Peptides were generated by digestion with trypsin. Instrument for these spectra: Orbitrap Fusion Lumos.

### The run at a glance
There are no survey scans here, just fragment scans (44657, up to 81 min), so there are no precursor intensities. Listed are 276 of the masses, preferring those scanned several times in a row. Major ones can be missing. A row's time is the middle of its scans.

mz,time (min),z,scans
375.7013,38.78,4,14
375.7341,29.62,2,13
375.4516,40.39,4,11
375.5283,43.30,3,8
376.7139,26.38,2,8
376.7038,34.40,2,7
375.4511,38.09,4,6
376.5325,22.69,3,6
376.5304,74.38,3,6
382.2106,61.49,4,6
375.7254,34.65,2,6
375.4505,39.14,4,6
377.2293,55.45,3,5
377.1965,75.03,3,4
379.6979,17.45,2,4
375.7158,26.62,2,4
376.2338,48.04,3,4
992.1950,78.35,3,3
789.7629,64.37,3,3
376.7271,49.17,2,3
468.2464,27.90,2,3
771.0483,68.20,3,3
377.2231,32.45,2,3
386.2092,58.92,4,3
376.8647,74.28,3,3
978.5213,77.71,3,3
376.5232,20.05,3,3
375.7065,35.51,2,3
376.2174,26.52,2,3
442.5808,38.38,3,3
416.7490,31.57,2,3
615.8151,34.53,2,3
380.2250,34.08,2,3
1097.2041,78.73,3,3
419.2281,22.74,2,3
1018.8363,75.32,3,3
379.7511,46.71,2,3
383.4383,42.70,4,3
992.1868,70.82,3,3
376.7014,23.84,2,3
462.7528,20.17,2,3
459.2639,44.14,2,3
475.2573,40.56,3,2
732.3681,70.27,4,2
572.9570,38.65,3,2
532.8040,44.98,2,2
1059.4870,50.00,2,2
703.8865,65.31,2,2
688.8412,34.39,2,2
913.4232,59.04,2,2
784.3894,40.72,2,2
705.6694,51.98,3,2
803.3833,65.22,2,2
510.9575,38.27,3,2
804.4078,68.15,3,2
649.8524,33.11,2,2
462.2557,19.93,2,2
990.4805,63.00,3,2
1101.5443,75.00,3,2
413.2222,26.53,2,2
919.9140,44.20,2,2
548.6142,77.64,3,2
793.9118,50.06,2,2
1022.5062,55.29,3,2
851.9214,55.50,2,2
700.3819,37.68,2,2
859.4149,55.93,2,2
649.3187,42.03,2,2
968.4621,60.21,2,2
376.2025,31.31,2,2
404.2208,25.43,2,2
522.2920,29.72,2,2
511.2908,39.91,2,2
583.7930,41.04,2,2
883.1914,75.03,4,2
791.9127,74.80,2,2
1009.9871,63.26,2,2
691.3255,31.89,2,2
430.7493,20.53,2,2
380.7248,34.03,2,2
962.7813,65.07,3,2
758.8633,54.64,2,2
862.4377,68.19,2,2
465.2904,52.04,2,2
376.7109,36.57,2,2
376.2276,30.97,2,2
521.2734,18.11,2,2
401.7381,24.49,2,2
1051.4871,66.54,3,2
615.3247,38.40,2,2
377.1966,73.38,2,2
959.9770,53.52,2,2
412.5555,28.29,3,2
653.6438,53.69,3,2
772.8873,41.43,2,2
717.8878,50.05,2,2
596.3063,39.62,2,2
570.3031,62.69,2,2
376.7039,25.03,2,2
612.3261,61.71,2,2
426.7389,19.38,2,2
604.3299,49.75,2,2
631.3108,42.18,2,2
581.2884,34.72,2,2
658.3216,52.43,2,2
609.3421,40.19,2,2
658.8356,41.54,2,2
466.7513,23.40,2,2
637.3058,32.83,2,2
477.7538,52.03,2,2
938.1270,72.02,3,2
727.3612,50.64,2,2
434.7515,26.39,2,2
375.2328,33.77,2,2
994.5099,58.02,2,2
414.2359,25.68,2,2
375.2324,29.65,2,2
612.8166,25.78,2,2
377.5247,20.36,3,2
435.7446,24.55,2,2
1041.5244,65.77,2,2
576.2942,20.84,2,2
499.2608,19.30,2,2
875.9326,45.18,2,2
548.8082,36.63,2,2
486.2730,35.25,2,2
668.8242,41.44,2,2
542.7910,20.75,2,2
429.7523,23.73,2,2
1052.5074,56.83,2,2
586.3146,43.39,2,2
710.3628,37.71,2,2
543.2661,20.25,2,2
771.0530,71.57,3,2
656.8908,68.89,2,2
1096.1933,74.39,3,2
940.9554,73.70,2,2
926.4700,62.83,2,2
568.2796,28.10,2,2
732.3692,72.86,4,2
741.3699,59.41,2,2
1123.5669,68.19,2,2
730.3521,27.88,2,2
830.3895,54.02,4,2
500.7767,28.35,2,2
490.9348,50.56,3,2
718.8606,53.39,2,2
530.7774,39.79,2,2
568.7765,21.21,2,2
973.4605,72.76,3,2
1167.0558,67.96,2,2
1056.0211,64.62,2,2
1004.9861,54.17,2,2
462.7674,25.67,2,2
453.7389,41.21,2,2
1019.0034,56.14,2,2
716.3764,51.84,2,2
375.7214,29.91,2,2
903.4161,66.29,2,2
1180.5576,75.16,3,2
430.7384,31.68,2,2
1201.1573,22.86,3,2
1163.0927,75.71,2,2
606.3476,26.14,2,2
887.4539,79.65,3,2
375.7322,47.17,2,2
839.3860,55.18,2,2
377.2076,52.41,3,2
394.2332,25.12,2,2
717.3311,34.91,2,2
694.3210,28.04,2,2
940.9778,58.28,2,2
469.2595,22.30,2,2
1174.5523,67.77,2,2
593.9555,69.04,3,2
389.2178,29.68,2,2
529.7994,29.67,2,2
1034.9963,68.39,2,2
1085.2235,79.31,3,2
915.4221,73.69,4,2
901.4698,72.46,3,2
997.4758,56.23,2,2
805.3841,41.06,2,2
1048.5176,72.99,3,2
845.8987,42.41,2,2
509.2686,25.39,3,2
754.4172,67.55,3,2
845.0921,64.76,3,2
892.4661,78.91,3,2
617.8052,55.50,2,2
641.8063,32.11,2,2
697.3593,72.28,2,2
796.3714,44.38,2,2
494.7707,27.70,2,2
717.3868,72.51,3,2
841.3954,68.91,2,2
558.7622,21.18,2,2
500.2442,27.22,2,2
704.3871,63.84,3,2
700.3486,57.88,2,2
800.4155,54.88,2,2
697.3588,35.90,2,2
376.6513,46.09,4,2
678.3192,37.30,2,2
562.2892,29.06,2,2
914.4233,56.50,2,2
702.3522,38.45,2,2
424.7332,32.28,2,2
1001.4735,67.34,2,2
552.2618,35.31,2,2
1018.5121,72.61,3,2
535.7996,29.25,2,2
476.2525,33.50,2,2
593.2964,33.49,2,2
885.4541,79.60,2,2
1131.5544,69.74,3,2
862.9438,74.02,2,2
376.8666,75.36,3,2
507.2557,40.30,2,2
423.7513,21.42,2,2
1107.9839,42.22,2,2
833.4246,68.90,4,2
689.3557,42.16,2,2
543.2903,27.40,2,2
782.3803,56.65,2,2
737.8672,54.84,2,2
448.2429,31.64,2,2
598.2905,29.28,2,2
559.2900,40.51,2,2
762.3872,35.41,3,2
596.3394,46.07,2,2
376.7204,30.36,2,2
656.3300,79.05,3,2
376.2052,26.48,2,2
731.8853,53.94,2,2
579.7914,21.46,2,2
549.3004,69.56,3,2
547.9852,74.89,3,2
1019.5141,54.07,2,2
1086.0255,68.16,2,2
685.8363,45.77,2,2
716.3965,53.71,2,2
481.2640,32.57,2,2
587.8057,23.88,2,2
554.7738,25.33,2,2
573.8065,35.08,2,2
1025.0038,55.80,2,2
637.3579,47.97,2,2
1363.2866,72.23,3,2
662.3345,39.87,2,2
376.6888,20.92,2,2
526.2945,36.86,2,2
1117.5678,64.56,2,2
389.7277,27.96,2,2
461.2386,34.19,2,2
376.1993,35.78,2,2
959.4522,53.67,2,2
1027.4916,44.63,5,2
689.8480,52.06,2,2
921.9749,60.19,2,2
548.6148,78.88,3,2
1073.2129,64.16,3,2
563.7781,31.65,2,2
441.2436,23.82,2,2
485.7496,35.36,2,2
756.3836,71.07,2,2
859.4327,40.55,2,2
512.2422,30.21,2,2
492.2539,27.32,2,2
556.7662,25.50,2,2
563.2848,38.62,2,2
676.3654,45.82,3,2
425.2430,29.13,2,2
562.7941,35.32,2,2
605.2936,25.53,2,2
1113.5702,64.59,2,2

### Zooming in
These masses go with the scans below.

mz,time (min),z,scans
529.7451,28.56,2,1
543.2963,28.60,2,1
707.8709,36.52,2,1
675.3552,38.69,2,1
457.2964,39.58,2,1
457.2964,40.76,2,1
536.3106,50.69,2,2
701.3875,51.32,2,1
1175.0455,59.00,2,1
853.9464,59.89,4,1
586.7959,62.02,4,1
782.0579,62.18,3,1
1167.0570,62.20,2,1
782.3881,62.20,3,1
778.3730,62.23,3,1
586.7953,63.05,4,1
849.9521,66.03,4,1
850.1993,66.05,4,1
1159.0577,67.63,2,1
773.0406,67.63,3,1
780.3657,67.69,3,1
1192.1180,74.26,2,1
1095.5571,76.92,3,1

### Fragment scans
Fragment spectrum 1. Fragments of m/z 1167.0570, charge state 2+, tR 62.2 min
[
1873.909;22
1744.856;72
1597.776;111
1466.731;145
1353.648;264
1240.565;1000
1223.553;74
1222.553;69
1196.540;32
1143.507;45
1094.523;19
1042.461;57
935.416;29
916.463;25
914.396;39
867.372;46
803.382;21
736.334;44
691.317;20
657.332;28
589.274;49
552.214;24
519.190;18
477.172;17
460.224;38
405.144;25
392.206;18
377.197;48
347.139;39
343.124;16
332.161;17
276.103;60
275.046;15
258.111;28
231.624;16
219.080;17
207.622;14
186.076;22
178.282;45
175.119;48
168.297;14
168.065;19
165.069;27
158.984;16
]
Assignment: LAM[Oxidation]QEFMLLPTGASSFSEAMR - 99%
Assigned peaks:
[
1873.909;22 y_17
1744.856;72 y_16
1597.776;111 y_15
1466.731;145 y_14
1353.648;264 y_13
1240.565;1000 y_12
1223.553;74 y_12-17
1222.553;69 y_12-18
1196.540;32 ?
1143.507;45 y_11
1094.523;19 ?
1042.461;57 y_10
935.416;29 ?
916.463;25 b_8-64
914.396;39 y_8
867.372;46 b_7
803.382;21 b_7-64
736.334;44 b_6
691.317;20 ?
657.332;28 ?
589.274;49 b_5
552.214;24 int. M[Oxidation]QEF
519.190;18 ?
477.172;17 ?
460.224;38 b_4
405.144;25 int. M[Oxidation]QE
392.206;18 ?
377.197;48 y_3
347.139;39 int. AM[Oxidation]Q
343.124;16 ?
332.161;17 b_3
276.103;60 int. M[Oxidation]Q
275.046;15 ?
258.111;28 int. QE
231.624;16 ?
219.080;17 int. AM[Oxidation]
207.622;14 ?
186.076;22 ?
178.282;45 ?
175.119;48 y_1
168.297;14 ?
168.065;19 ?
165.069;27 ?
158.984;16 ?
]

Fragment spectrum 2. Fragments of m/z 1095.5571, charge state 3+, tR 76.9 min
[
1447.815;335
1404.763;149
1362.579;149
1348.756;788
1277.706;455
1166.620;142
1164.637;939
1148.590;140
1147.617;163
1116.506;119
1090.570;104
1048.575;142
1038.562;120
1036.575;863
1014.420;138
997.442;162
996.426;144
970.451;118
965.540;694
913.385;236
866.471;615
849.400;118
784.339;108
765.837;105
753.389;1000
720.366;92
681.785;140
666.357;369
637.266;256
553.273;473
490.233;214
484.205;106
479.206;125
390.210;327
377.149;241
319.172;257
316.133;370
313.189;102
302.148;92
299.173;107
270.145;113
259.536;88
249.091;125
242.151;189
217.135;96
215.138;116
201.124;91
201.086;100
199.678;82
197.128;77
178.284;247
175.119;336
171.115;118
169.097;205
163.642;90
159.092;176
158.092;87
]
Assignment: M[Oxidation]TQIMFESFTLPAMYVTIQAVLSLYASGR - 98%
Assigned peaks:
[
1447.815;335 ?
1404.763;149 ?
1362.579;149 ?
1348.756;788 ?
1277.706;455 ?
1166.620;142 ?
1164.637;939 y_11
1148.590;140 ?
1147.617;163 y_11-17
1116.506;119 ?
1090.570;104 ?
1048.575;142 ?
1038.562;120 ?
1036.575;863 y_10
1014.420;138 ?
997.442;162 ?
996.426;144 ?
970.451;118 ?
965.540;694 y_9
913.385;236 ?
866.471;615 y_8
849.400;118 ?
784.339;108 ?
765.837;105 ?
753.389;1000 y_7
720.366;92 ?
681.785;140 ?
666.357;369 y_6
637.266;256 ?
553.273;473 y_5
490.233;214 b_4
484.205;106 ?
479.206;125 ?
390.210;327 y_4
377.149;241 b_3
319.172;257 y_3
316.133;370 ?
313.189;102 int. IQA
302.148;92 y_3-17
299.173;107 int. QAV
270.145;113 ?
259.536;88 ?
249.091;125 b_2
242.151;189 int. QI
217.135;96 ?
215.138;116 int. TL
201.124;91 int. VT
201.086;100 ?
199.678;82 ?
197.128;77 int. TL-18
178.284;247 ?
175.119;336 y_1
171.115;118 int. AV
169.097;205 int. PA
163.642;90 ?
159.092;176 ?
158.092;87 y_1-17
]

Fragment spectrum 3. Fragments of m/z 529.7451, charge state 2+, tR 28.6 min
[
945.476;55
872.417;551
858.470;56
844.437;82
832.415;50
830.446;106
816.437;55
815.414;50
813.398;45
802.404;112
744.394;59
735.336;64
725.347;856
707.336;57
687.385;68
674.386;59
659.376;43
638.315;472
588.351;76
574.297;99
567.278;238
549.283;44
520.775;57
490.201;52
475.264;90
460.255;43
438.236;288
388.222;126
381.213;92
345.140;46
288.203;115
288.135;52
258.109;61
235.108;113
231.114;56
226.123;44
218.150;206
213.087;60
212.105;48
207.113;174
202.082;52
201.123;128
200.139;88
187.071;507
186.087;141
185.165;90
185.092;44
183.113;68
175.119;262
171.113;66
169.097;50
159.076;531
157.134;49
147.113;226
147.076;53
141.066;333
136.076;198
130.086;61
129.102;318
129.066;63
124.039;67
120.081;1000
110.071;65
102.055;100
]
Assignment: GEFSAEGYAK - 99%
Assigned peaks:
[
945.476;55 ?
872.417;551 y_8
858.470;56 ?
844.437;82 ?
832.415;50 ?
830.446;106 ?
816.437;55 ?
815.414;50 ?
813.398;45 ?
802.404;112 ?
744.394;59 ?
735.336;64 ?
725.347;856 y_7
707.336;57 y_7-18
687.385;68 ?
674.386;59 ?
659.376;43 ?
638.315;472 y_6
588.351;76 ?
574.297;99 ?
567.278;238 y_5
549.283;44 ?
520.775;57 ?
490.201;52 ?
475.264;90 ?
460.255;43 ?
438.236;288 y_4
388.222;126 ?
381.213;92 y_3
345.140;46 int. SAEG
288.203;115 ?
288.135;52 ?
258.109;61 int. AEG
235.108;113 int. FS
231.114;56 ?
226.123;44 ?
218.150;206 y_2
213.087;60 ?
212.105;48 ?
207.113;174 int. FS-28
202.082;52 ?
201.123;128 y_2-17
200.139;88 y_2-18
187.071;507 b_2
186.087;141 ?
185.165;90 ?
185.092;44 ?
183.113;68 ?
175.119;262 ?
171.113;66 ?
169.097;50 ?
159.076;531 a_2
157.134;49 ?
147.113;226 y_1
147.076;53 ?
141.066;333 ?
136.076;198 imm. Y
130.086;61 y_1-17
129.102;318 y_1-18
129.066;63 ?
124.039;67 ?
120.081;1000 imm. F
110.071;65 ?
102.055;100 imm. E
]

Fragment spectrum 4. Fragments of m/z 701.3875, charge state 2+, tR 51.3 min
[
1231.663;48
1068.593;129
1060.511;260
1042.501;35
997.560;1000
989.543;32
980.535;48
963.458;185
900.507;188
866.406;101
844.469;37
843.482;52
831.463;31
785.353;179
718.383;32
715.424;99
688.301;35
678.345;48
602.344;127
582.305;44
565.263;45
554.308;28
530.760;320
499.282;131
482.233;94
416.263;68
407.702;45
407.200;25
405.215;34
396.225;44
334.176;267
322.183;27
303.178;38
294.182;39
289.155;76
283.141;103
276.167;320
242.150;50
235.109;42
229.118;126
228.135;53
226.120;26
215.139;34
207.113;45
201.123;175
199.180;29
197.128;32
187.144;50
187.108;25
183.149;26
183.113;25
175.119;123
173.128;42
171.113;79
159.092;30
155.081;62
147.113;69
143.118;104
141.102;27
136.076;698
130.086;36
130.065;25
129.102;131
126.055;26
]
Assignment: GLYAPGQLWLQR - 99%
Assigned peaks:
[
1231.663;48 y_10
1068.593;129 y_9
1060.511;260 ?
1042.501;35 ?
997.560;1000 y_8
989.543;32 ?
980.535;48 y_8-17
963.458;185 ?
900.507;188 y_7
866.406;101 ?
844.469;37 ?
843.482;52 y_6
831.463;31 ?
785.353;179 ?
718.383;32 ?
715.424;99 y_5
688.301;35 ?
678.345;48 ?
602.344;127 y_4
582.305;44 int. PGQLW
565.263;45 ?
554.308;28 ?
530.760;320 ?
499.282;131 y_8(2+)
482.233;94 ?
416.263;68 y_3
407.702;45 ?
407.200;25 ?
405.215;34 b_4
396.225;44 int. PGQL
334.176;267 b_3
322.183;27 ?
303.178;38 y_2
294.182;39 ?
289.155;76 ?
283.141;103 int. PGQ
276.167;320 ?
242.150;50 int. QL
235.109;42 int. YA
229.118;126 ?
228.135;53 ?
226.120;26 int. APG
215.139;34 ?
207.113;45 int. YA-28
201.123;175 ?
199.180;29 ?
197.128;32 ?
187.144;50 ?
187.108;25 ?
183.149;26 ?
183.113;25 ?
175.119;123 y_1
173.128;42 ?
171.113;79 b_2
159.092;30 imm. W
155.081;62 int. PG
147.113;69 ?
143.118;104 a_2
141.102;27 ?
136.076;698 imm. Y
130.086;36 ?
130.065;25 ?
129.102;131 ?
126.055;26 ?
]

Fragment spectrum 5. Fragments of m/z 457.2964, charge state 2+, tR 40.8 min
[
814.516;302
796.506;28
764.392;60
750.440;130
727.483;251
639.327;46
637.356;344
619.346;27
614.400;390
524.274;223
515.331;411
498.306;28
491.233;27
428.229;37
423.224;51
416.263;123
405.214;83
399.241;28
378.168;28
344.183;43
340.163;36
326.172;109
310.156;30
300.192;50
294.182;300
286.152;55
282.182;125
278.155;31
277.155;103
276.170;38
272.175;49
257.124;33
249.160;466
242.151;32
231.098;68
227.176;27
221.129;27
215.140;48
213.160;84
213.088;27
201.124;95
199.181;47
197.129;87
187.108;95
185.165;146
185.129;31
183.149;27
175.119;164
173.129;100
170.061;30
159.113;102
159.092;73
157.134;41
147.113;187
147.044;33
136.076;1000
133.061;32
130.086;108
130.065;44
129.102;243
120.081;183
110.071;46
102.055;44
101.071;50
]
Assignment: VSLVVLQR - 99%
Assigned peaks:
[
814.516;302 y_7
796.506;28 y_7-18
764.392;60 ?
750.440;130 ?
727.483;251 y_6
639.327;46 ?
637.356;344 ?
619.346;27 ?
614.400;390 y_5
524.274;223 ?
515.331;411 y_4
498.306;28 y_4-17
491.233;27 ?
428.229;37 ?
423.224;51 ?
416.263;123 y_3
405.214;83 ?
399.241;28 ?
378.168;28 ?
344.183;43 ?
340.163;36 ?
326.172;109 ?
310.156;30 ?
300.192;50 b_3
294.182;300 ?
286.152;55 y_2-17
282.182;125 b_3-18
278.155;31 ?
277.155;103 ?
276.170;38 ?
272.175;49 ?
257.124;33 ?
249.160;466 ?
242.151;32 ?
231.098;68 ?
227.176;27 ?
221.129;27 ?
215.140;48 ?
213.160;84 ?
213.088;27 ?
201.124;95 ?
199.181;47 ?
197.129;87 ?
187.108;95 b_2
185.165;146 ?
185.129;31 ?
183.149;27 ?
175.119;164 y_1
173.129;100 ?
170.061;30 ?
159.113;102 a_2
159.092;73 ?
157.134;41 ?
147.113;187 ?
147.044;33 ?
136.076;1000 ?
133.061;32 ?
130.086;108 ?
130.065;44 ?
129.102;243 ?
120.081;183 ?
110.071;46 ?
102.055;44 ?
101.071;50 imm. Q
]

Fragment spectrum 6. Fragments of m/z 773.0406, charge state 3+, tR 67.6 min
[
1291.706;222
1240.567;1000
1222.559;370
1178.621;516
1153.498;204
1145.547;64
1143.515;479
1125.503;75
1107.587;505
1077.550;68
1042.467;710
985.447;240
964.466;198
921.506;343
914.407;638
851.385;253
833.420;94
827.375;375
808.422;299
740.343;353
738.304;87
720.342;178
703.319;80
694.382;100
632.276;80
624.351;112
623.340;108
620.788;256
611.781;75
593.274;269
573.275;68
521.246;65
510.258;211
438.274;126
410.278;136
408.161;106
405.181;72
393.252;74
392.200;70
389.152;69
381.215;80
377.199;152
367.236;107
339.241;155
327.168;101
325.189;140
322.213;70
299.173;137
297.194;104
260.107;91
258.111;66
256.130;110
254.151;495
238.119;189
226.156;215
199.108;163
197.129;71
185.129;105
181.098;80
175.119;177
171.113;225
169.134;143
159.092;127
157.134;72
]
Compared with scan 1, this peptide measures about 16.00 Da lighter. The peaks in common include that scan's y_1, y_3, y_8, y_10, y_11 and y_12. Shifted by that mass: that scan's b_5 to 573.275, b_6 to 720.342, b_7 to 851.385.
Assignment: LAMQEFMLLPTGASSFSEAMR - 99%
Assigned peaks:
[
1291.706;222 ?
1240.567;1000 y_12
1222.559;370 y_12-18
1178.621;516 ?
1153.498;204 ?
1145.547;64 ?
1143.515;479 y_11
1125.503;75 y_11-18
1107.587;505 ?
1077.550;68 b_9
1042.467;710 y_10
985.447;240 y_9
964.466;198 b_8
921.506;343 ?
914.407;638 y_8
851.385;253 b_7
833.420;94 ?
827.375;375 y_7
808.422;299 ?
740.343;353 y_6
738.304;87 ?
720.342;178 b_6
703.319;80 b_6-17
694.382;100 ?
632.276;80 ?
624.351;112 ?
623.340;108 ?
620.788;256 y_12(2+)
611.781;75 y_12-18(2+)
593.274;269 y_5
573.275;68 b_5
521.246;65 int. EFML
510.258;211 ?
438.274;126 ?
410.278;136 ?
408.161;106 int. EFM
405.181;72 int. QEF
393.252;74 ?
392.200;70 int. FML
389.152;69 int. MQE
381.215;80 ?
377.199;152 y_3
367.236;107 ?
339.241;155 ?
327.168;101 int. PTGA
325.189;140 ?
322.213;70 ?
299.173;137 ?
297.194;104 ?
260.107;91 int. MQ
258.111;66 int. QE
256.130;110 int. PTG
254.151;495 ?
238.119;189 int. PTG-18
226.156;215 ?
199.108;163 int. PT
197.129;71 ?
185.129;105 b_2
181.098;80 int. PT-18
175.119;177 y_1
171.113;225 int. PT-28
169.134;143 ?
159.092;127 ?
157.134;72 a_2
]
Another precursor seems to contribute: GPVLAWLNAIEAYK (2+), giving b_3 at 254.151 | b_4 at 367.236 | y_3 at 381.215 | b_5 at 438.274 | y_4 at 510.258 | y_5 at 623.340 | b_6 at 624.351 | y_6 at 694.382 | y_7 at 808.422 | y_8 at 921.506 | y_9 at 1107.587 | y_10 at 1178.621 | y_11 at 1291.706

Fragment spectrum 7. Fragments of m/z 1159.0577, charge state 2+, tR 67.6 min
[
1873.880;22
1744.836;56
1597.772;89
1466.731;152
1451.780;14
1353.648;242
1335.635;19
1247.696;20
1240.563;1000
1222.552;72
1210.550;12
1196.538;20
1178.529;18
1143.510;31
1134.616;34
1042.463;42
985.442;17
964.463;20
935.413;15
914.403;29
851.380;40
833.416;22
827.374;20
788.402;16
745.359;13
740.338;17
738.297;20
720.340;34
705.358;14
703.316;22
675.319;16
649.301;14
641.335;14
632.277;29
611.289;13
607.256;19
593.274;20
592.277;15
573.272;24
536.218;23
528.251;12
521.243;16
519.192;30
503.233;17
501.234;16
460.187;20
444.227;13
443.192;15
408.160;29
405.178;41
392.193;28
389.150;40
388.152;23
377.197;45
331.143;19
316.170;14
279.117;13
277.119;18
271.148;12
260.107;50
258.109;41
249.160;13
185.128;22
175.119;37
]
Same neutral mass as scan 6, at another charge and at about the same time. Shared peaks include that scan's y_5, y_6, y_7, y_8, y_9, y_10, y_11 and y_12.
Assignment: LAMQEFMLLPTGASSFSEAMR - 99%
Assigned peaks:
[
1873.880;22 y_17
1744.836;56 y_16
1597.772;89 y_15
1466.731;152 y_14
1451.780;14 ?
1353.648;242 y_13
1335.635;19 y_13-18
1247.696;20 ?
1240.563;1000 y_12
1222.552;72 y_12-18
1210.550;12 ?
1196.538;20 ?
1178.529;18 ?
1143.510;31 y_11
1134.616;34 ?
1042.463;42 y_10
985.442;17 y_9
964.463;20 b_8
935.413;15 ?
914.403;29 y_8
851.380;40 b_7
833.416;22 ?
827.374;20 y_7
788.402;16 ?
745.359;13 ?
740.338;17 y_6
738.297;20 ?
720.340;34 b_6
705.358;14 ?
703.316;22 b_6-17
675.319;16 ?
649.301;14 ?
641.335;14 ?
632.277;29 ?
611.289;13 ?
607.256;19 ?
593.274;20 y_5
592.277;15 ?
573.272;24 b_5
536.218;23 int. MQEF
528.251;12 ?
521.243;16 int. EFML
519.192;30 ?
503.233;17 ?
501.234;16 int. PTGASS
460.187;20 int. AMQE
444.227;13 b_4
443.192;15 ?
408.160;29 int. EFM
405.178;41 int. QEF
392.193;28 ?
389.150;40 int. MQE
388.152;23 ?
377.197;45 y_3
331.143;19 int. AMQ
316.170;14 b_3
279.117;13 int. FM
277.119;18 int. EF
271.148;12 ?
260.107;50 int. MQ
258.109;41 int. QE
249.160;13 ?
185.128;22 b_2
175.119;37 y_1
]

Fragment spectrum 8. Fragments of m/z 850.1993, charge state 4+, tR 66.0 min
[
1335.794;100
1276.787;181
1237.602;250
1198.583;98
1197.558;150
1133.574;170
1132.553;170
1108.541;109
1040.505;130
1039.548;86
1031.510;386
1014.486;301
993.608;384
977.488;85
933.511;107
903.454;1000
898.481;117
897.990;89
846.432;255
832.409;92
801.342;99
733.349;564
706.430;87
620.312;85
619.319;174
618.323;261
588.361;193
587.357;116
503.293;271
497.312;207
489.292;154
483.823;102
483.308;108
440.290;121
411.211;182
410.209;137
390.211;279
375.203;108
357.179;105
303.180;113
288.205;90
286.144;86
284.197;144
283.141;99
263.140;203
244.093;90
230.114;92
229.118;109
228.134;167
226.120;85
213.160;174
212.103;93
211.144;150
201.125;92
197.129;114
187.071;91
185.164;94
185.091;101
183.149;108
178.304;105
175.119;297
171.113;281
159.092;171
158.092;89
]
Assignment: GIIPGIKVDKGVVPLMGSEGESTTQGLDDLSQR picked at isotope +1 - 90%
Assigned peaks:
[
1335.794;100 ?
1276.787;181 b_13
1237.602;250 ?
1198.583;98 ?
1197.558;150 ?
1133.574;170 ?
1132.553;170 y_10
1108.541;109 ?
1040.505;130 ?
1039.548;86 ?
1031.510;386 y_9
1014.486;301 y_9-17
993.608;384 ?
977.488;85 ?
933.511;107 ?
903.454;1000 y_8
898.481;117 ?
897.990;89 ?
846.432;255 y_7
832.409;92 ?
801.342;99 ?
733.349;564 y_6
706.430;87 ?
620.312;85 ?
619.319;174 ?
618.323;261 y_5
588.361;193 ?
587.357;116 ?
503.293;271 y_4
497.312;207 ?
489.292;154 ?
483.823;102 ?
483.308;108 ?
440.290;121 ?
411.211;182 ?
410.209;137 ?
390.211;279 y_3
375.203;108 ?
357.179;105 ?
303.180;113 y_2
288.205;90 ?
286.144;86 ?
284.197;144 b_3
283.141;99 ?
263.140;203 ?
244.093;90 ?
230.114;92 int. TQ
229.118;109 int. LD
228.134;167 ?
226.120;85 ?
213.160;174 ?
212.103;93 int. TQ-18
211.144;150 int. IP
201.125;92 int. LS
197.129;114 int. VP
187.071;91 int. EG
185.164;94 ?
185.091;101 ?
183.149;108 int. IP-28
178.304;105 ?
175.119;297 y_1
171.113;281 b_2
159.092;171 ?
158.092;89 y_1-17
]

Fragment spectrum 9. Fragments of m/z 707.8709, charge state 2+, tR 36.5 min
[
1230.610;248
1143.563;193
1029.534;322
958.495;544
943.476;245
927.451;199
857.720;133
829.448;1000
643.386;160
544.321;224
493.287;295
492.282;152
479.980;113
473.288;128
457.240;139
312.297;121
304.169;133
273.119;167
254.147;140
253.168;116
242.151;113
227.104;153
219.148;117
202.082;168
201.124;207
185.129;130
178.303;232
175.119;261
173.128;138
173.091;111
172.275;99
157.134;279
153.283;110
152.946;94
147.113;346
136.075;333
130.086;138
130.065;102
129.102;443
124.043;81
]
Assignment: ALSNAEGEVAALNR - 99%
Assigned peaks:
[
1230.610;248 y_12
1143.563;193 y_11
1029.534;322 y_10
958.495;544 y_9
943.476;245 ?
927.451;199 ?
857.720;133 ?
829.448;1000 y_8
643.386;160 y_6
544.321;224 y_5
493.287;295 ?
492.282;152 ?
479.980;113 ?
473.288;128 y_4
457.240;139 b_5
312.297;121 ?
304.169;133 ?
273.119;167 int. SNA
254.147;140 b_3-18
253.168;116 ?
242.151;113 int. VAA
227.104;153 ?
219.148;117 ?
202.082;168 int. SN
201.124;207 int. LS
185.129;130 b_2
178.303;232 ?
175.119;261 y_1
173.128;138 int. LS-28
173.091;111 ?
172.275;99 ?
157.134;279 a_2
153.283;110 ?
152.946;94 ?
147.113;346 ?
136.075;333 ?
130.086;138 ?
130.065;102 ?
129.102;443 ?
124.043;81 ?
]

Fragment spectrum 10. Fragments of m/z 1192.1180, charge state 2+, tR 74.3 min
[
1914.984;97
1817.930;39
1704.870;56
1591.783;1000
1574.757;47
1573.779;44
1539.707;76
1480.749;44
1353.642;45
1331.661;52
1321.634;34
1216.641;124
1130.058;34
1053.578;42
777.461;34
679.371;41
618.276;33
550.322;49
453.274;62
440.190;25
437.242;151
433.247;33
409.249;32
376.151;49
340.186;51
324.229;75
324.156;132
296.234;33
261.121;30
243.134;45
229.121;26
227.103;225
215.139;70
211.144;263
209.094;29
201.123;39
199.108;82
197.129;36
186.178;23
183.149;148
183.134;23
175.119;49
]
Assignment: ELPEPLIPYDYFEVFLTAAR - 99%
Assigned peaks:
[
1914.984;97 y_16
1817.930;39 y_15
1704.870;56 y_14
1591.783;1000 y_13
1574.757;47 y_13-17
1573.779;44 y_13-18
1539.707;76 ?
1480.749;44 ?
1353.642;45 ?
1331.661;52 y_11
1321.634;34 ?
1216.641;124 y_10
1130.058;34 ?
1053.578;42 y_9
777.461;34 y_7
679.371;41 b_6
618.276;33 ?
550.322;49 int. PEPLI
453.274;62 int. EPLI
440.190;25 ?
437.242;151 int. LPEP
433.247;33 int. FLTA
409.249;32 ?
376.151;49 int. PYD
340.186;51 b_3
324.229;75 int. PLI
324.156;132 int. PEP
296.234;33 ?
261.121;30 ?
243.134;45 b_2
229.121;26 int. EV
227.103;225 int. PE
215.139;70 a_2
211.144;263 int. LP
209.094;29 int. PE-18
201.123;39 int. EV-28
199.108;82 int. PE-28
197.129;36 ?
186.178;23 ?
183.149;148 int. LP-28
183.134;23 ?
175.119;49 y_1
]

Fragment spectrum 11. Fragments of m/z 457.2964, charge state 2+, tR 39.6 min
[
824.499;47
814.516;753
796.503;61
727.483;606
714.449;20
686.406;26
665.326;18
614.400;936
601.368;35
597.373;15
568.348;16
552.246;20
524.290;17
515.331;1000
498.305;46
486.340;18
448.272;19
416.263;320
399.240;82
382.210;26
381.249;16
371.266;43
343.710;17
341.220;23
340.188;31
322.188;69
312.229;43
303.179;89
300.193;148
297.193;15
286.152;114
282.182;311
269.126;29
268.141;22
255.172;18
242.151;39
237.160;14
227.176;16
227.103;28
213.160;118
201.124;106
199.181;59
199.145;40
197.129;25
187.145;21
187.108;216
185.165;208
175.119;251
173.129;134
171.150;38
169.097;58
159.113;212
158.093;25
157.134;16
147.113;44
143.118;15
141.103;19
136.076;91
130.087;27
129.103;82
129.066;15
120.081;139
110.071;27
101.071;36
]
The same precursor as scan 5. The peaks in common include that scan's b_2, b_3, y_1, y_3, y_4, y_5, y_6 and y_7.
Assignment: VSLVVLQR - 99%
Assigned peaks:
[
824.499;47 ?
814.516;753 y_7
796.503;61 y_7-18
727.483;606 y_6
714.449;20 ?
686.406;26 ?
665.326;18 ?
614.400;936 y_5
601.368;35 ?
597.373;15 y_5-17
568.348;16 ?
552.246;20 ?
524.290;17 ?
515.331;1000 y_4
498.305;46 y_4-17
486.340;18 ?
448.272;19 ?
416.263;320 y_3
399.240;82 y_3-17
382.210;26 ?
381.249;16 b_4-18
371.266;43 ?
343.710;17 ?
341.220;23 int. VLQ
340.188;31 ?
322.188;69 ?
312.229;43 int. LVV
303.179;89 y_2
300.193;148 b_3
297.193;15 ?
286.152;114 y_2-17
282.182;311 b_3-18
269.126;29 ?
268.141;22 ?
255.172;18 ?
242.151;39 int. LQ
237.160;14 ?
227.176;16 ?
227.103;28 ?
213.160;118 int. LV
201.124;106 int. SL
199.181;59 ?
199.145;40 int. VV
197.129;25 ?
187.145;21 ?
187.108;216 b_2
185.165;208 int. LV-28
175.119;251 y_1
173.129;134 int. SL-28
171.150;38 int. VV-28
169.097;58 b_2-18
159.113;212 a_2
158.093;25 y_1-17
157.134;16 ?
147.113;44 ?
143.118;15 ?
141.103;19 ?
136.076;91 ?
130.087;27 ?
129.103;82 ?
129.066;15 ?
120.081;139 ?
110.071;27 ?
101.071;36 imm. Q
]

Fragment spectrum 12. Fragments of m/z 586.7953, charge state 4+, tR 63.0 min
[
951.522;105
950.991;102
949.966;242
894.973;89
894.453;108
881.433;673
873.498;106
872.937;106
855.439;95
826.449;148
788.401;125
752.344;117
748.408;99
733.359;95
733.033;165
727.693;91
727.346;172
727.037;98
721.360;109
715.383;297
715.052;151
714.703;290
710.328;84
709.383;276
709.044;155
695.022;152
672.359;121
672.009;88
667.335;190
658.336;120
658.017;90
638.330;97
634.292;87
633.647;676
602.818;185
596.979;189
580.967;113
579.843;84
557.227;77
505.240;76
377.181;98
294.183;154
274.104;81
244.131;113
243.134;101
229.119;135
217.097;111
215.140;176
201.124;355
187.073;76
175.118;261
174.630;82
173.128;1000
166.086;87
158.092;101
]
Assignment: FNALHGELEESRTLLEQSDR - 99%
Assigned peaks:
[
951.522;105 ?
950.991;102 ?
949.966;242 y_16(2+)
894.973;89 ?
894.453;108 ?
881.433;673 y_15(2+)
873.498;106 ?
872.937;106 ?
855.439;95 ?
826.449;148 ?
788.401;125 y_13(2+)
752.344;117 b_7-17
748.408;99 ?
733.359;95 ?
733.033;165 y_19(3+)
727.693;91 ?
727.346;172 ?
727.037;98 ?
721.360;109 ?
715.383;297 ?
715.052;151 ?
714.703;290 ?
710.328;84 ?
709.383;276 ?
709.044;155 ?
695.022;152 y_18(3+)
672.359;121 ?
672.009;88 ?
667.335;190 y_11(2+)
658.336;120 y_11-18(2+)
658.017;90 ?
638.330;97 ?
634.292;87 ?
633.647;676 y_16(3+)
602.818;185 y_10(2+)
596.979;189 ?
580.967;113 ?
579.843;84 ?
557.227;77 ?
505.240;76 y_4
377.181;98 y_3
294.183;154 ?
274.104;81 ?
244.131;113 ?
243.134;101 ?
229.119;135 ?
217.097;111 ?
215.140;176 ?
201.124;355 ?
187.073;76 ?
175.118;261 y_1
174.630;82 ?
173.128;1000 ?
166.086;87 ?
158.092;101 y_1-17
]

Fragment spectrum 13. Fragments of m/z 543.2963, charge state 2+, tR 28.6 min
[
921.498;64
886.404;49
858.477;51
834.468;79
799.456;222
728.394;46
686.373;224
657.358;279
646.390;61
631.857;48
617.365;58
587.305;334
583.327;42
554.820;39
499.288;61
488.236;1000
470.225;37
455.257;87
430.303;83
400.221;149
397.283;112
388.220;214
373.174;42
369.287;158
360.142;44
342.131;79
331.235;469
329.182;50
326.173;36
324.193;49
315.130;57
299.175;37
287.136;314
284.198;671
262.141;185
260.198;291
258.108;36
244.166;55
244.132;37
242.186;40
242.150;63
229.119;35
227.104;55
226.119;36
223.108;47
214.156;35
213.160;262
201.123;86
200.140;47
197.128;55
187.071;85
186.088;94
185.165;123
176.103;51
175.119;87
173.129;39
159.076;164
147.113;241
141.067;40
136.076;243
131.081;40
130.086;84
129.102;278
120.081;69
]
Assignment: TGQLVVPEDK - 99%
Assigned peaks:
[
921.498;64 ?
886.404;49 ?
858.477;51 ?
834.468;79 ?
799.456;222 y_7
728.394;46 ?
686.373;224 y_6
657.358;279 ?
646.390;61 ?
631.857;48 ?
617.365;58 ?
587.305;334 y_5
583.327;42 ?
554.820;39 ?
499.288;61 b_5
488.236;1000 y_4
470.225;37 y_4-18
455.257;87 y_8-18(2+)
430.303;83 ?
400.221;149 b_4
397.283;112 ?
388.220;214 ?
373.174;42 y_3-18
369.287;158 ?
360.142;44 ?
342.131;79 int. PED
331.235;469 ?
329.182;50 ?
326.173;36 int. VPE
324.193;49 ?
315.130;57 ?
299.175;37 int. GQL
287.136;314 b_3
284.198;671 ?
262.141;185 y_2
260.198;291 ?
258.108;36 ?
244.166;55 ?
244.132;37 y_2-18
242.186;40 ?
242.150;63 ?
229.119;35 ?
227.104;55 ?
226.119;36 ?
223.108;47 ?
214.156;35 ?
213.160;262 ?
201.123;86 ?
200.140;47 ?
197.128;55 ?
187.071;85 ?
186.088;94 ?
185.165;123 ?
176.103;51 ?
175.119;87 ?
173.129;39 ?
159.076;164 b_2
147.113;241 y_1
141.067;40 b_2-18
136.076;243 ?
131.081;40 a_2
130.086;84 y_1-17
129.102;278 y_1-18
120.081;69 ?
]

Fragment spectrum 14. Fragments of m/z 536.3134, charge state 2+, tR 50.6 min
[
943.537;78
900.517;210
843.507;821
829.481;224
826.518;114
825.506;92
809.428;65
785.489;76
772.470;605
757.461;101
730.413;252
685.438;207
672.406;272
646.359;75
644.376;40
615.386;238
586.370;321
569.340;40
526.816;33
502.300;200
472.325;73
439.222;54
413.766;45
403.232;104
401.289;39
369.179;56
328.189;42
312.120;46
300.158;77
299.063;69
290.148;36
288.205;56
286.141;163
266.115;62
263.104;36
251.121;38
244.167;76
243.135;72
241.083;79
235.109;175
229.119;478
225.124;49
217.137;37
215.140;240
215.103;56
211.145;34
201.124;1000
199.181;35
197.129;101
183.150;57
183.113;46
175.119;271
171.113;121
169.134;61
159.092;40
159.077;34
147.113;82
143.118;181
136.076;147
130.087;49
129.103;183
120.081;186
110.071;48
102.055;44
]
Assignment: DLASVNALLR - 99%
Assigned peaks:
[
943.537;78 ?
900.517;210 ?
843.507;821 y_8
829.481;224 ?
826.518;114 ?
825.506;92 ?
809.428;65 ?
785.489;76 ?
772.470;605 y_7
757.461;101 ?
730.413;252 ?
685.438;207 y_6
672.406;272 ?
646.359;75 ?
644.376;40 ?
615.386;238 ?
586.370;321 y_5
569.340;40 y_5-17
526.816;33 ?
502.300;200 ?
472.325;73 y_4
439.222;54 ?
413.766;45 ?
403.232;104 ?
401.289;39 y_3
369.179;56 b_4-18
328.189;42 ?
312.120;46 ?
300.158;77 b_3
299.063;69 ?
290.148;36 ?
288.205;56 y_2
286.141;163 ?
266.115;62 ?
263.104;36 ?
251.121;38 ?
244.167;76 ?
243.135;72 ?
241.083;79 ?
235.109;175 ?
229.119;478 b_2
225.124;49 ?
217.137;37 ?
215.140;240 ?
215.103;56 ?
211.145;34 ?
201.124;1000 a_2
199.181;35 ?
197.129;101 ?
183.150;57 ?
183.113;46 ?
175.119;271 y_1
171.113;121 ?
169.134;61 ?
159.092;40 ?
159.077;34 int. AS
147.113;82 ?
143.118;181 ?
136.076;147 ?
130.087;49 ?
129.103;183 ?
120.081;186 ?
110.071;48 ?
102.055;44 ?
]

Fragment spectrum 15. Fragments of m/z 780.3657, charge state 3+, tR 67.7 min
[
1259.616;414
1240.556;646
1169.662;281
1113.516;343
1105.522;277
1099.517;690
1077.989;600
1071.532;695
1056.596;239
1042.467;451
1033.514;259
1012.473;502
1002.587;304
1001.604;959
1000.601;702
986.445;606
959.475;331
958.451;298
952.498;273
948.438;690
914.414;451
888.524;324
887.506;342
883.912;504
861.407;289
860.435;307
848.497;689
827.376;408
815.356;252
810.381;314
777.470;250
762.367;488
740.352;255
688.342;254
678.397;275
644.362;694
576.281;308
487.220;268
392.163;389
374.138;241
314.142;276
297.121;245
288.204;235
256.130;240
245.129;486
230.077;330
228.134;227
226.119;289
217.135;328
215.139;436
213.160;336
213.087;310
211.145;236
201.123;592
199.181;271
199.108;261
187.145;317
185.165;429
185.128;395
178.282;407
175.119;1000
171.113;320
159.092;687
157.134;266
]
Assignment: unidentified

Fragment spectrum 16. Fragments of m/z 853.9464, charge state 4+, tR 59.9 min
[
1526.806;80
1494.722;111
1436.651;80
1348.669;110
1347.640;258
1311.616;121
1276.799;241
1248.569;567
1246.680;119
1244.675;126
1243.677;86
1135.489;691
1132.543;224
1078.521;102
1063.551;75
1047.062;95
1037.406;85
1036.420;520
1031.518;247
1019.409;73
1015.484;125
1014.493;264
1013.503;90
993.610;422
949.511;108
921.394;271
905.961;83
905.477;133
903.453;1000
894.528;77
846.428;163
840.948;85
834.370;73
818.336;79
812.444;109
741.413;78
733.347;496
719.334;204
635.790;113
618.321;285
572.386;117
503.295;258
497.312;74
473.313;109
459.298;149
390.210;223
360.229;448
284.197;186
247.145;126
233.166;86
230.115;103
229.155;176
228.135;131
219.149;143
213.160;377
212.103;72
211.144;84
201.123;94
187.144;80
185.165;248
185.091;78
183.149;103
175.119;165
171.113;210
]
Assignment: GIIPGIKVDKGVVPLM[Oxidation]GSEGESTTQGLDDLSQR - 90%
Assigned peaks:
[
1526.806;80 ?
1494.722;111 ?
1436.651;80 ?
1348.669;110 ?
1347.640;258 ?
1311.616;121 ?
1276.799;241 b_13
1248.569;567 ?
1246.680;119 ?
1244.675;126 ?
1243.677;86 ?
1135.489;691 ?
1132.543;224 ?
1078.521;102 ?
1063.551;75 ?
1047.062;95 b_21(2+)
1037.406;85 ?
1036.420;520 ?
1031.518;247 y_9
1019.409;73 ?
1015.484;125 ?
1014.493;264 y_9-17
1013.503;90 y_9-18
993.610;422 ?
949.511;108 ?
921.394;271 ?
905.961;83 ?
905.477;133 ?
903.453;1000 y_8
894.528;77 ?
846.428;163 y_7
840.948;85 ?
834.370;73 ?
818.336;79 ?
812.444;109 ?
741.413;78 ?
733.347;496 y_6
719.334;204 ?
635.790;113 ?
618.321;285 y_5
572.386;117 ?
503.295;258 y_4
497.312;74 ?
473.313;109 ?
459.298;149 ?
390.210;223 y_3
360.229;448 b_11(3+)
284.197;186 b_3
247.145;126 ?
233.166;86 ?
230.115;103 ?
229.155;176 ?
228.135;131 ?
219.149;143 ?
213.160;377 ?
212.103;72 ?
211.144;84 ?
201.123;94 ?
187.144;80 ?
185.165;248 ?
185.091;78 ?
183.149;103 ?
175.119;165 y_1
171.113;210 b_2
]

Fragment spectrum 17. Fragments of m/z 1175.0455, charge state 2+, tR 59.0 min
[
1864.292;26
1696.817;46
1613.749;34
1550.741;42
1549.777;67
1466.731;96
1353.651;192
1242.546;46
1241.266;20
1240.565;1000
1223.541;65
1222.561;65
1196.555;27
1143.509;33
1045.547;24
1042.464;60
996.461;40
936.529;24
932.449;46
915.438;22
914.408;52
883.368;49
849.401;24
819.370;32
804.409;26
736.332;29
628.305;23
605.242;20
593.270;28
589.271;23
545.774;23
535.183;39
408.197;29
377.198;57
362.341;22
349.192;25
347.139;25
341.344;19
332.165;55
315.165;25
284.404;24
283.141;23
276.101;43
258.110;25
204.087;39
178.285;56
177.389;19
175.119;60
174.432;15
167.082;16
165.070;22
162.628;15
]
Relative to scan 1, this peptide measures about 15.98 Da heavier. Shared peaks include scan 1's y_1, y_3, y_8, y_10, y_11, y_12, y_13 and y_14. Shifted by that mass: scan 1's b_7 to 883.368, y_15 to 1613.749.
Assignment: LAM[Oxidation]QEFM[Oxidation]LLPTGASSFSEAMR - 90%
Assigned peaks:
[
1864.292;26 ?
1696.817;46 ?
1613.749;34 y_15
1550.741;42 ?
1549.777;67 y_15-64
1466.731;96 y_14
1353.651;192 y_13
1242.546;46 ?
1241.266;20 ?
1240.565;1000 y_12
1223.541;65 y_12-17
1222.561;65 y_12-18
1196.555;27 ?
1143.509;33 y_11
1045.547;24 b_9-64
1042.464;60 y_10
996.461;40 b_8
936.529;24 ?
932.449;46 ?
915.438;22 ?
914.408;52 y_8
883.368;49 b_7
849.401;24 ?
819.370;32 b_7-64
804.409;26 ?
736.332;29 b_6
628.305;23 ?
605.242;20 ?
593.270;28 y_5
589.271;23 b_5
545.774;23 ?
535.183;39 ?
408.197;29 int. FM[Oxidation]L
377.198;57 y_3
362.341;22 ?
349.192;25 ?
347.139;25 int. AM[Oxidation]Q
341.344;19 ?
332.165;55 b_3
315.165;25 ?
284.404;24 ?
283.141;23 ?
276.101;43 int. M[Oxidation]Q
258.110;25 int. QE
204.087;39 ?
178.285;56 ?
177.389;19 ?
175.119;60 y_1
174.432;15 ?
167.082;16 ?
165.070;22 ?
162.628;15 ?
]

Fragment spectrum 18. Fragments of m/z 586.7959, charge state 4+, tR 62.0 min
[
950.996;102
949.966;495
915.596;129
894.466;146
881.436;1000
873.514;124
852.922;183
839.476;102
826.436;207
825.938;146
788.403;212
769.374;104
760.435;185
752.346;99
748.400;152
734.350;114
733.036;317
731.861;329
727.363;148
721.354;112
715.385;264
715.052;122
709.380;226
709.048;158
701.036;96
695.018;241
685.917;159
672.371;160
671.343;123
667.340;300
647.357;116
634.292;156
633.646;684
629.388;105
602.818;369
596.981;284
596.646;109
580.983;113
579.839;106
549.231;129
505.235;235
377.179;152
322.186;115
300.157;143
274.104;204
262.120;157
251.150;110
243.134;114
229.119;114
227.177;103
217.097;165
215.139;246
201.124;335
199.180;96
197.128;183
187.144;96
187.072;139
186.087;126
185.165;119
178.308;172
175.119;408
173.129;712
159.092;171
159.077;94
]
The same precursor as scan 12. Recurring here: that scan's y_10(2+), y_11(2+), y_13(2+), y_15(2+), y_16(2+), y_16(3+), y_18(3+) and y_19(3+).
Assignment: FNALHGELEESRTLLEQSDR - 99%
Assigned peaks:
[
950.996;102 ?
949.966;495 y_16(2+)
915.596;129 ?
894.466;146 ?
881.436;1000 y_15(2+)
873.514;124 ?
852.922;183 y_14(2+)
839.476;102 ?
826.436;207 ?
825.938;146 ?
788.403;212 y_13(2+)
769.374;104 ?
760.435;185 ?
752.346;99 ?
748.400;152 ?
734.350;114 b_13-17(2+)
733.036;317 y_19(3+)
731.861;329 y_12(2+)
727.363;148 ?
721.354;112 ?
715.385;264 ?
715.052;122 ?
709.380;226 ?
709.048;158 ?
701.036;96 ?
695.018;241 y_18(3+)
685.917;159 ?
672.371;160 ?
671.343;123 y_17(3+)
667.340;300 y_11(2+)
647.357;116 ?
634.292;156 ?
633.646;684 y_16(3+)
629.388;105 ?
602.818;369 y_10(2+)
596.981;284 ?
596.646;109 ?
580.983;113 ?
579.839;106 ?
549.231;129 ?
505.235;235 y_4
377.179;152 y_3
322.186;115 int. ALH
300.157;143 int. GEL
274.104;204 ?
262.120;157 b_2
251.150;110 int. LH
243.134;114 int. EL
229.119;114 ?
227.177;103 int. LL
217.097;165 ?
215.139;246 int. TL
201.124;335 ?
199.180;96 int. LL-28
197.128;183 int. TL-18
187.144;96 int. TL-28
187.072;139 int. GE
186.087;126 int. NA
185.165;119 ?
178.308;172 ?
175.119;408 y_1
173.129;712 ?
159.092;171 ?
159.077;94 int. GE-28
]

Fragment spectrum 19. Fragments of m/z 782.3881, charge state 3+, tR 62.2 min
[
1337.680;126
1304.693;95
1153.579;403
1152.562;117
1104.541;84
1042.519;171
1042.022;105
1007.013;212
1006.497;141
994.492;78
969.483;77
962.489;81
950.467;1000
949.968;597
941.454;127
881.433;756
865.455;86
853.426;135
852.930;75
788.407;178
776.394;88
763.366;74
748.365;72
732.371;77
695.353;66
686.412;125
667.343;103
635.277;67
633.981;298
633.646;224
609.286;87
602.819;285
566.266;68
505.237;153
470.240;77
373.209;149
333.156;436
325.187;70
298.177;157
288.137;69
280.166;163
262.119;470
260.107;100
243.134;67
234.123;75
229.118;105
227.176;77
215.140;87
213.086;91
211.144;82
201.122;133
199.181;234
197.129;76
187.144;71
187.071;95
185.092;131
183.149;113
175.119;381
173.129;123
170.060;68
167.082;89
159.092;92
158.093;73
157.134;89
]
Assignment: FNALHGELEESRTLLEQSDR picked at isotope +1 - 99%
Assigned peaks:
[
1337.680;126 ?
1304.693;95 ?
1153.579;403 ?
1152.562;117 ?
1104.541;84 ?
1042.519;171 y_18(2+) M+1
1042.022;105 y_18(2+)
1007.013;212 ?
1006.497;141 y_17(2+)
994.492;78 ?
969.483;77 ?
962.489;81 ?
950.467;1000 y_16(2+) M+1
949.968;597 y_16(2+)
941.454;127 y_16-17(2+)
881.433;756 y_15(2+)
865.455;86 ?
853.426;135 y_14(2+) M+1
852.930;75 y_14(2+)
788.407;178 y_13(2+)
776.394;88 p-17(3+)
763.366;74 ?
748.365;72 ?
732.371;77 ?
695.353;66 ?
686.412;125 ?
667.343;103 y_11(2+)
635.277;67 ?
633.981;298 ?
633.646;224 ?
609.286;87 ?
602.819;285 y_10(2+)
566.266;68 b_5-17
505.237;153 y_4
470.240;77 ?
373.209;149 ?
333.156;436 b_3
325.187;70 ?
298.177;157 ?
288.137;69 ?
280.166;163 ?
262.119;470 b_2
260.107;100 ?
243.134;67 ?
234.123;75 a_2
229.118;105 ?
227.176;77 ?
215.140;87 ?
213.086;91 ?
211.144;82 ?
201.122;133 ?
199.181;234 ?
197.129;76 ?
187.144;71 ?
187.071;95 ?
185.092;131 ?
183.149;113 ?
175.119;381 y_1
173.129;123 ?
170.060;68 ?
167.082;89 ?
159.092;92 ?
158.093;73 y_1-17
157.134;89 ?
]

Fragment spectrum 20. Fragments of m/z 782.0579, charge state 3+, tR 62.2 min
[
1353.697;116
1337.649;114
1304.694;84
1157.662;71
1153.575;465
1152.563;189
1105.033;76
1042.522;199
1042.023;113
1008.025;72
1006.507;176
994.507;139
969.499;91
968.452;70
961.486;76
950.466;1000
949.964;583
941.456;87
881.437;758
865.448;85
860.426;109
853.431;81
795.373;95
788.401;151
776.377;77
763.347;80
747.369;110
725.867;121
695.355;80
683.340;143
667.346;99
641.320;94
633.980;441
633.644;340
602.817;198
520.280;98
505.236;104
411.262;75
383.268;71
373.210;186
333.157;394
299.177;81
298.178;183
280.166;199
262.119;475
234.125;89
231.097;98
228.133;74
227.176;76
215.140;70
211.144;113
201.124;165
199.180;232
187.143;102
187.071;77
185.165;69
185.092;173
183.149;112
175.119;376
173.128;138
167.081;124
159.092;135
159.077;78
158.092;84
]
Same neutral mass as scan 12, at another charge. Shared peaks include that scan's y_1, y_4, y_10(2+), y_11(2+), y_13(2+), y_15(2+) and y_16(2+).
Assignment: FNALHGELEESRTLLEQSDR - 99%
Assigned peaks:
[
1353.697;116 ?
1337.649;114 ?
1304.694;84 ?
1157.662;71 ?
1153.575;465 ?
1152.563;189 ?
1105.033;76 ?
1042.522;199 y_18(2+) M+1
1042.023;113 y_18(2+)
1008.025;72 ?
1006.507;176 y_17(2+)
994.507;139 ?
969.499;91 ?
968.452;70 ?
961.486;76 y_8
950.466;1000 y_16(2+) M+1
949.964;583 y_16(2+)
941.456;87 y_16-17(2+)
881.437;758 y_15(2+)
865.448;85 ?
860.426;109 ?
853.431;81 ?
795.373;95 ?
788.401;151 y_13(2+)
776.377;77 p-17(3+)
763.347;80 ?
747.369;110 y_6
725.867;121 ?
695.355;80 ?
683.340;143 ?
667.346;99 y_11(2+)
641.320;94 ?
633.980;441 ?
633.644;340 ?
602.817;198 y_10(2+)
520.280;98 ?
505.236;104 y_4
411.262;75 ?
383.268;71 ?
373.210;186 ?
333.157;394 b_3
299.177;81 ?
298.178;183 ?
280.166;199 ?
262.119;475 b_2
234.125;89 a_2
231.097;98 ?
228.133;74 ?
227.176;76 ?
215.140;70 ?
211.144;113 ?
201.124;165 ?
199.180;232 ?
187.143;102 ?
187.071;77 ?
185.165;69 ?
185.092;173 ?
183.149;112 ?
175.119;376 y_1
173.128;138 ?
167.081;124 ?
159.092;135 ?
159.077;78 ?
158.092;84 y_1-17
]

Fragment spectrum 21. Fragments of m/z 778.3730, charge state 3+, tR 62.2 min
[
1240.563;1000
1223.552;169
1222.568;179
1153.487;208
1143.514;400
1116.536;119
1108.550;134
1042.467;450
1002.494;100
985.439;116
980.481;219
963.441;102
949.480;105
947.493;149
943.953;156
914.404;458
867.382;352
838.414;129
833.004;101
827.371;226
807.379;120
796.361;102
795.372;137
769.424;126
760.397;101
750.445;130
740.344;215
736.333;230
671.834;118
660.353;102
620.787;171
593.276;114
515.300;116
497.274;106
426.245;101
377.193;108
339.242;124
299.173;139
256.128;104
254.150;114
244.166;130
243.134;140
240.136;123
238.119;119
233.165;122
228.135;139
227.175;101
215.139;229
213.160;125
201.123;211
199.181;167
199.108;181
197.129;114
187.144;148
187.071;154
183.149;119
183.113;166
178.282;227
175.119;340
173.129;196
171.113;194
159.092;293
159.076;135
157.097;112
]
The same neutral mass as scan 1, at another charge and at about the same time. Shared peaks include that scan's b_6, b_7, y_1, y_3, y_8, y_10, y_11 and y_12.
Assignment: LAM[Oxidation]QEFMLLPTGASSFSEAMR - 90%; else LAMQEFM[Oxidation]LLPTGASSFSEAMR - 5%
These differ only in where the modification sits.
Assigned peaks (top candidate):
[
1240.563;1000 y_12
1223.552;169 y_12-17
1222.568;179 y_12-18
1153.487;208 ?
1143.514;400 y_11
1116.536;119 ?
1108.550;134 ?
1042.467;450 y_10
1002.494;100 ?
985.439;116 y_9
980.481;219 ?
963.441;102 b_8-17
949.480;105 ?
947.493;149 ?
943.953;156 ?
914.404;458 y_8
867.382;352 b_7
838.414;129 ?
833.004;101 ?
827.371;226 y_7
807.379;120 ?
796.361;102 ?
795.372;137 ?
769.424;126 ?
760.397;101 ?
750.445;130 ?
740.344;215 y_6
736.333;230 b_6
671.834;118 ?
660.353;102 ?
620.787;171 y_12(2+)
593.276;114 y_5
515.300;116 ?
497.274;106 ?
426.245;101 ?
377.193;108 y_3
339.242;124 ?
299.173;139 ?
256.128;104 int. PTG
254.150;114 ?
244.166;130 ?
243.134;140 ?
240.136;123 ?
238.119;119 int. PTG-18
233.165;122 ?
228.135;139 ?
227.175;101 int. LL
215.139;229 ?
213.160;125 ?
201.123;211 ?
199.181;167 int. LL-28
199.108;181 int. PT
197.129;114 ?
187.144;148 ?
187.071;154 ?
183.149;119 ?
183.113;166 ?
178.282;227 ?
175.119;340 y_1
173.129;196 ?
171.113;194 int. PT-28
159.092;293 ?
159.076;135 int. TG
157.097;112 ?
]

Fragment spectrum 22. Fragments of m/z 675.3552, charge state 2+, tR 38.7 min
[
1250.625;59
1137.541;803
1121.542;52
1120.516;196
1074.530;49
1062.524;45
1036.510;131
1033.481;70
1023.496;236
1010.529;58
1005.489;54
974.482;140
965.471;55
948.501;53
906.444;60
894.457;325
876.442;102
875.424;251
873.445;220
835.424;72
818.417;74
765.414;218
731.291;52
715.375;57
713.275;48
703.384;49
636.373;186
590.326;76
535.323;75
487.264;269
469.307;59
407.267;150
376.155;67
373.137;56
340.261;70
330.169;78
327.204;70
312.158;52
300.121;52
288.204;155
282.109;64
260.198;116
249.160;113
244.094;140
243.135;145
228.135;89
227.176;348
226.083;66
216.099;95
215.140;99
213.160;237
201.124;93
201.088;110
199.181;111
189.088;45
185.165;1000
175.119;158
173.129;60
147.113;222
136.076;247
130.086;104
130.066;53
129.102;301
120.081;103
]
Assignment: VINEEETQFLK - 99%
Assigned peaks:
[
1250.625;59 y_10
1137.541;803 y_9
1121.542;52 ?
1120.516;196 y_9-17
1074.530;49 ?
1062.524;45 ?
1036.510;131 ?
1033.481;70 ?
1023.496;236 y_8
1010.529;58 ?
1005.489;54 y_8-18
974.482;140 ?
965.471;55 ?
948.501;53 ?
906.444;60 ?
894.457;325 y_7
876.442;102 y_7-18
875.424;251 ?
873.445;220 ?
835.424;72 ?
818.417;74 ?
765.414;218 y_6
731.291;52 ?
715.375;57 ?
713.275;48 ?
703.384;49 ?
636.373;186 y_5
590.326;76 ?
535.323;75 y_4
487.264;269 ?
469.307;59 ?
407.267;150 y_3
376.155;67 ?
373.137;56 int. NEE
340.261;70 ?
330.169;78 ?
327.204;70 b_3
312.158;52 ?
300.121;52 ?
288.204;155 ?
282.109;64 ?
260.198;116 y_2
249.160;113 ?
244.094;140 int. NE
243.135;145 ?
228.135;89 int. IN
227.176;348 ?
226.083;66 int. NE-18
216.099;95 int. NE-28
215.140;99 ?
213.160;237 b_2
201.124;93 ?
201.088;110 ?
199.181;111 ?
189.088;45 ?
185.165;1000 a_2
175.119;158 ?
173.129;60 ?
147.113;222 y_1
136.076;247 ?
130.086;104 y_1-17
130.066;53 ?
129.102;301 y_1-18
120.081;103 imm. F
]

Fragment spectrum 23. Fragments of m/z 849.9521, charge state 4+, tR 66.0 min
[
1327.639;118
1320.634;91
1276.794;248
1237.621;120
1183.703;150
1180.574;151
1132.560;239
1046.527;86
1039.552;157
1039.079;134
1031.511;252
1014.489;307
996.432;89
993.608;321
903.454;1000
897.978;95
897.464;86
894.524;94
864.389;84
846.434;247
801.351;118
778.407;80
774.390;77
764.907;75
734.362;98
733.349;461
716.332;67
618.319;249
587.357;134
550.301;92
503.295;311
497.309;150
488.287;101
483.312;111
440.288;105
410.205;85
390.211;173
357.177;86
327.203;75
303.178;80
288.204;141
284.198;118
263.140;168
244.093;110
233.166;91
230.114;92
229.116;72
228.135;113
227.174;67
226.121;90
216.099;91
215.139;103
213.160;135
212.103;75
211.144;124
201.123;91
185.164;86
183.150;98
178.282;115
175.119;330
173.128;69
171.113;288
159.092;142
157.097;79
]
Relative to scan 16, this peptide measures about 15.98 Da lighter. Shared peaks include that scan's y_1, y_3, y_4, y_5, y_6, y_7, y_8 and y_9. Moved by the same mass, divided by the ion's charge: that scan's b_21(2+) to 1039.079.
Assignment: GIIPGIKVDKGVVPLMGSEGESTTQGLDDLSQR - 90%
Assigned peaks:
[
1327.639;118 ?
1320.634;91 y_12
1276.794;248 b_13
1237.621;120 ?
1183.703;150 ?
1180.574;151 ?
1132.560;239 y_10
1046.527;86 ?
1039.552;157 ?
1039.079;134 b_21(2+)
1031.511;252 y_9
1014.489;307 y_9-17
996.432;89 ?
993.608;321 ?
903.454;1000 y_8
897.978;95 ?
897.464;86 ?
894.524;94 ?
864.389;84 ?
846.434;247 y_7
801.351;118 ?
778.407;80 ?
774.390;77 ?
764.907;75 ?
734.362;98 ?
733.349;461 y_6
716.332;67 ?
618.319;249 y_5
587.357;134 ?
550.301;92 ?
503.295;311 y_4
497.309;150 ?
488.287;101 ?
483.312;111 ?
440.288;105 ?
410.205;85 ?
390.211;173 y_3
357.177;86 ?
327.203;75 ?
303.178;80 y_2
288.204;141 ?
284.198;118 b_3
263.140;168 ?
244.093;110 ?
233.166;91 ?
230.114;92 int. TQ
229.116;72 int. LD
228.135;113 ?
227.174;67 int. II
226.121;90 ?
216.099;91 int. SQ
215.139;103 ?
213.160;135 ?
212.103;75 int. TQ-18
211.144;124 int. IP
201.123;91 int. LS
185.164;86 ?
183.150;98 int. IP-28
178.282;115 ?
175.119;330 y_1
173.128;69 int. LS-28
171.113;288 b_2
159.092;142 ?
157.097;79 int. GV
]

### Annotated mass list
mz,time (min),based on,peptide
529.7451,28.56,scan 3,GEFSAEGYAK
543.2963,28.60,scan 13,TGQLVVPEDK
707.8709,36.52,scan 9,ALSNAEGEVAALNR
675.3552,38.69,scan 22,VINEEETQFLK
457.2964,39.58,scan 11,VSLVVLQR
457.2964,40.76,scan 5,VSLVVLQR
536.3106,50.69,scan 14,DLASVNALLR
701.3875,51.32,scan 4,GLYAPGQLWLQR
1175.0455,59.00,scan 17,LAM[Oxidation]QEFM[Oxidation]LLPTGASSFSEAMR
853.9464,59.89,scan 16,GIIPGIKVDKGVVPLM[Oxidation]GSEGESTTQGLDDLSQR
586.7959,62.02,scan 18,FNALHGELEESRTLLEQSDR
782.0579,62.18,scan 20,FNALHGELEESRTLLEQSDR
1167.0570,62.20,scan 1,LAM[Oxidation]QEFMLLPTGASSFSEAMR
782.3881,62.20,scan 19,FNALHGELEESRTLLEQSDR picked at isotope +1
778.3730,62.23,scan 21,LAM[Oxidation]QEFMLLPTGASSFSEAMR (site uncertain)
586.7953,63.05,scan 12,FNALHGELEESRTLLEQSDR
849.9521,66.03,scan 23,GIIPGIKVDKGVVPLMGSEGESTTQGLDDLSQR
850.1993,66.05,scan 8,GIIPGIKVDKGVVPLMGSEGESTTQGLDDLSQR picked at isotope +1
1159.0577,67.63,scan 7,LAMQEFMLLPTGASSFSEAMR
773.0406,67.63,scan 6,LAMQEFMLLPTGASSFSEAMR
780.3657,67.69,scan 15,unassigned
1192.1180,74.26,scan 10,ELPEPLIPYDYFEVFLTAAR
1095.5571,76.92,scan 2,M[Oxidation]TQIMFESFTLPAMYVTIQAVLSLYASGR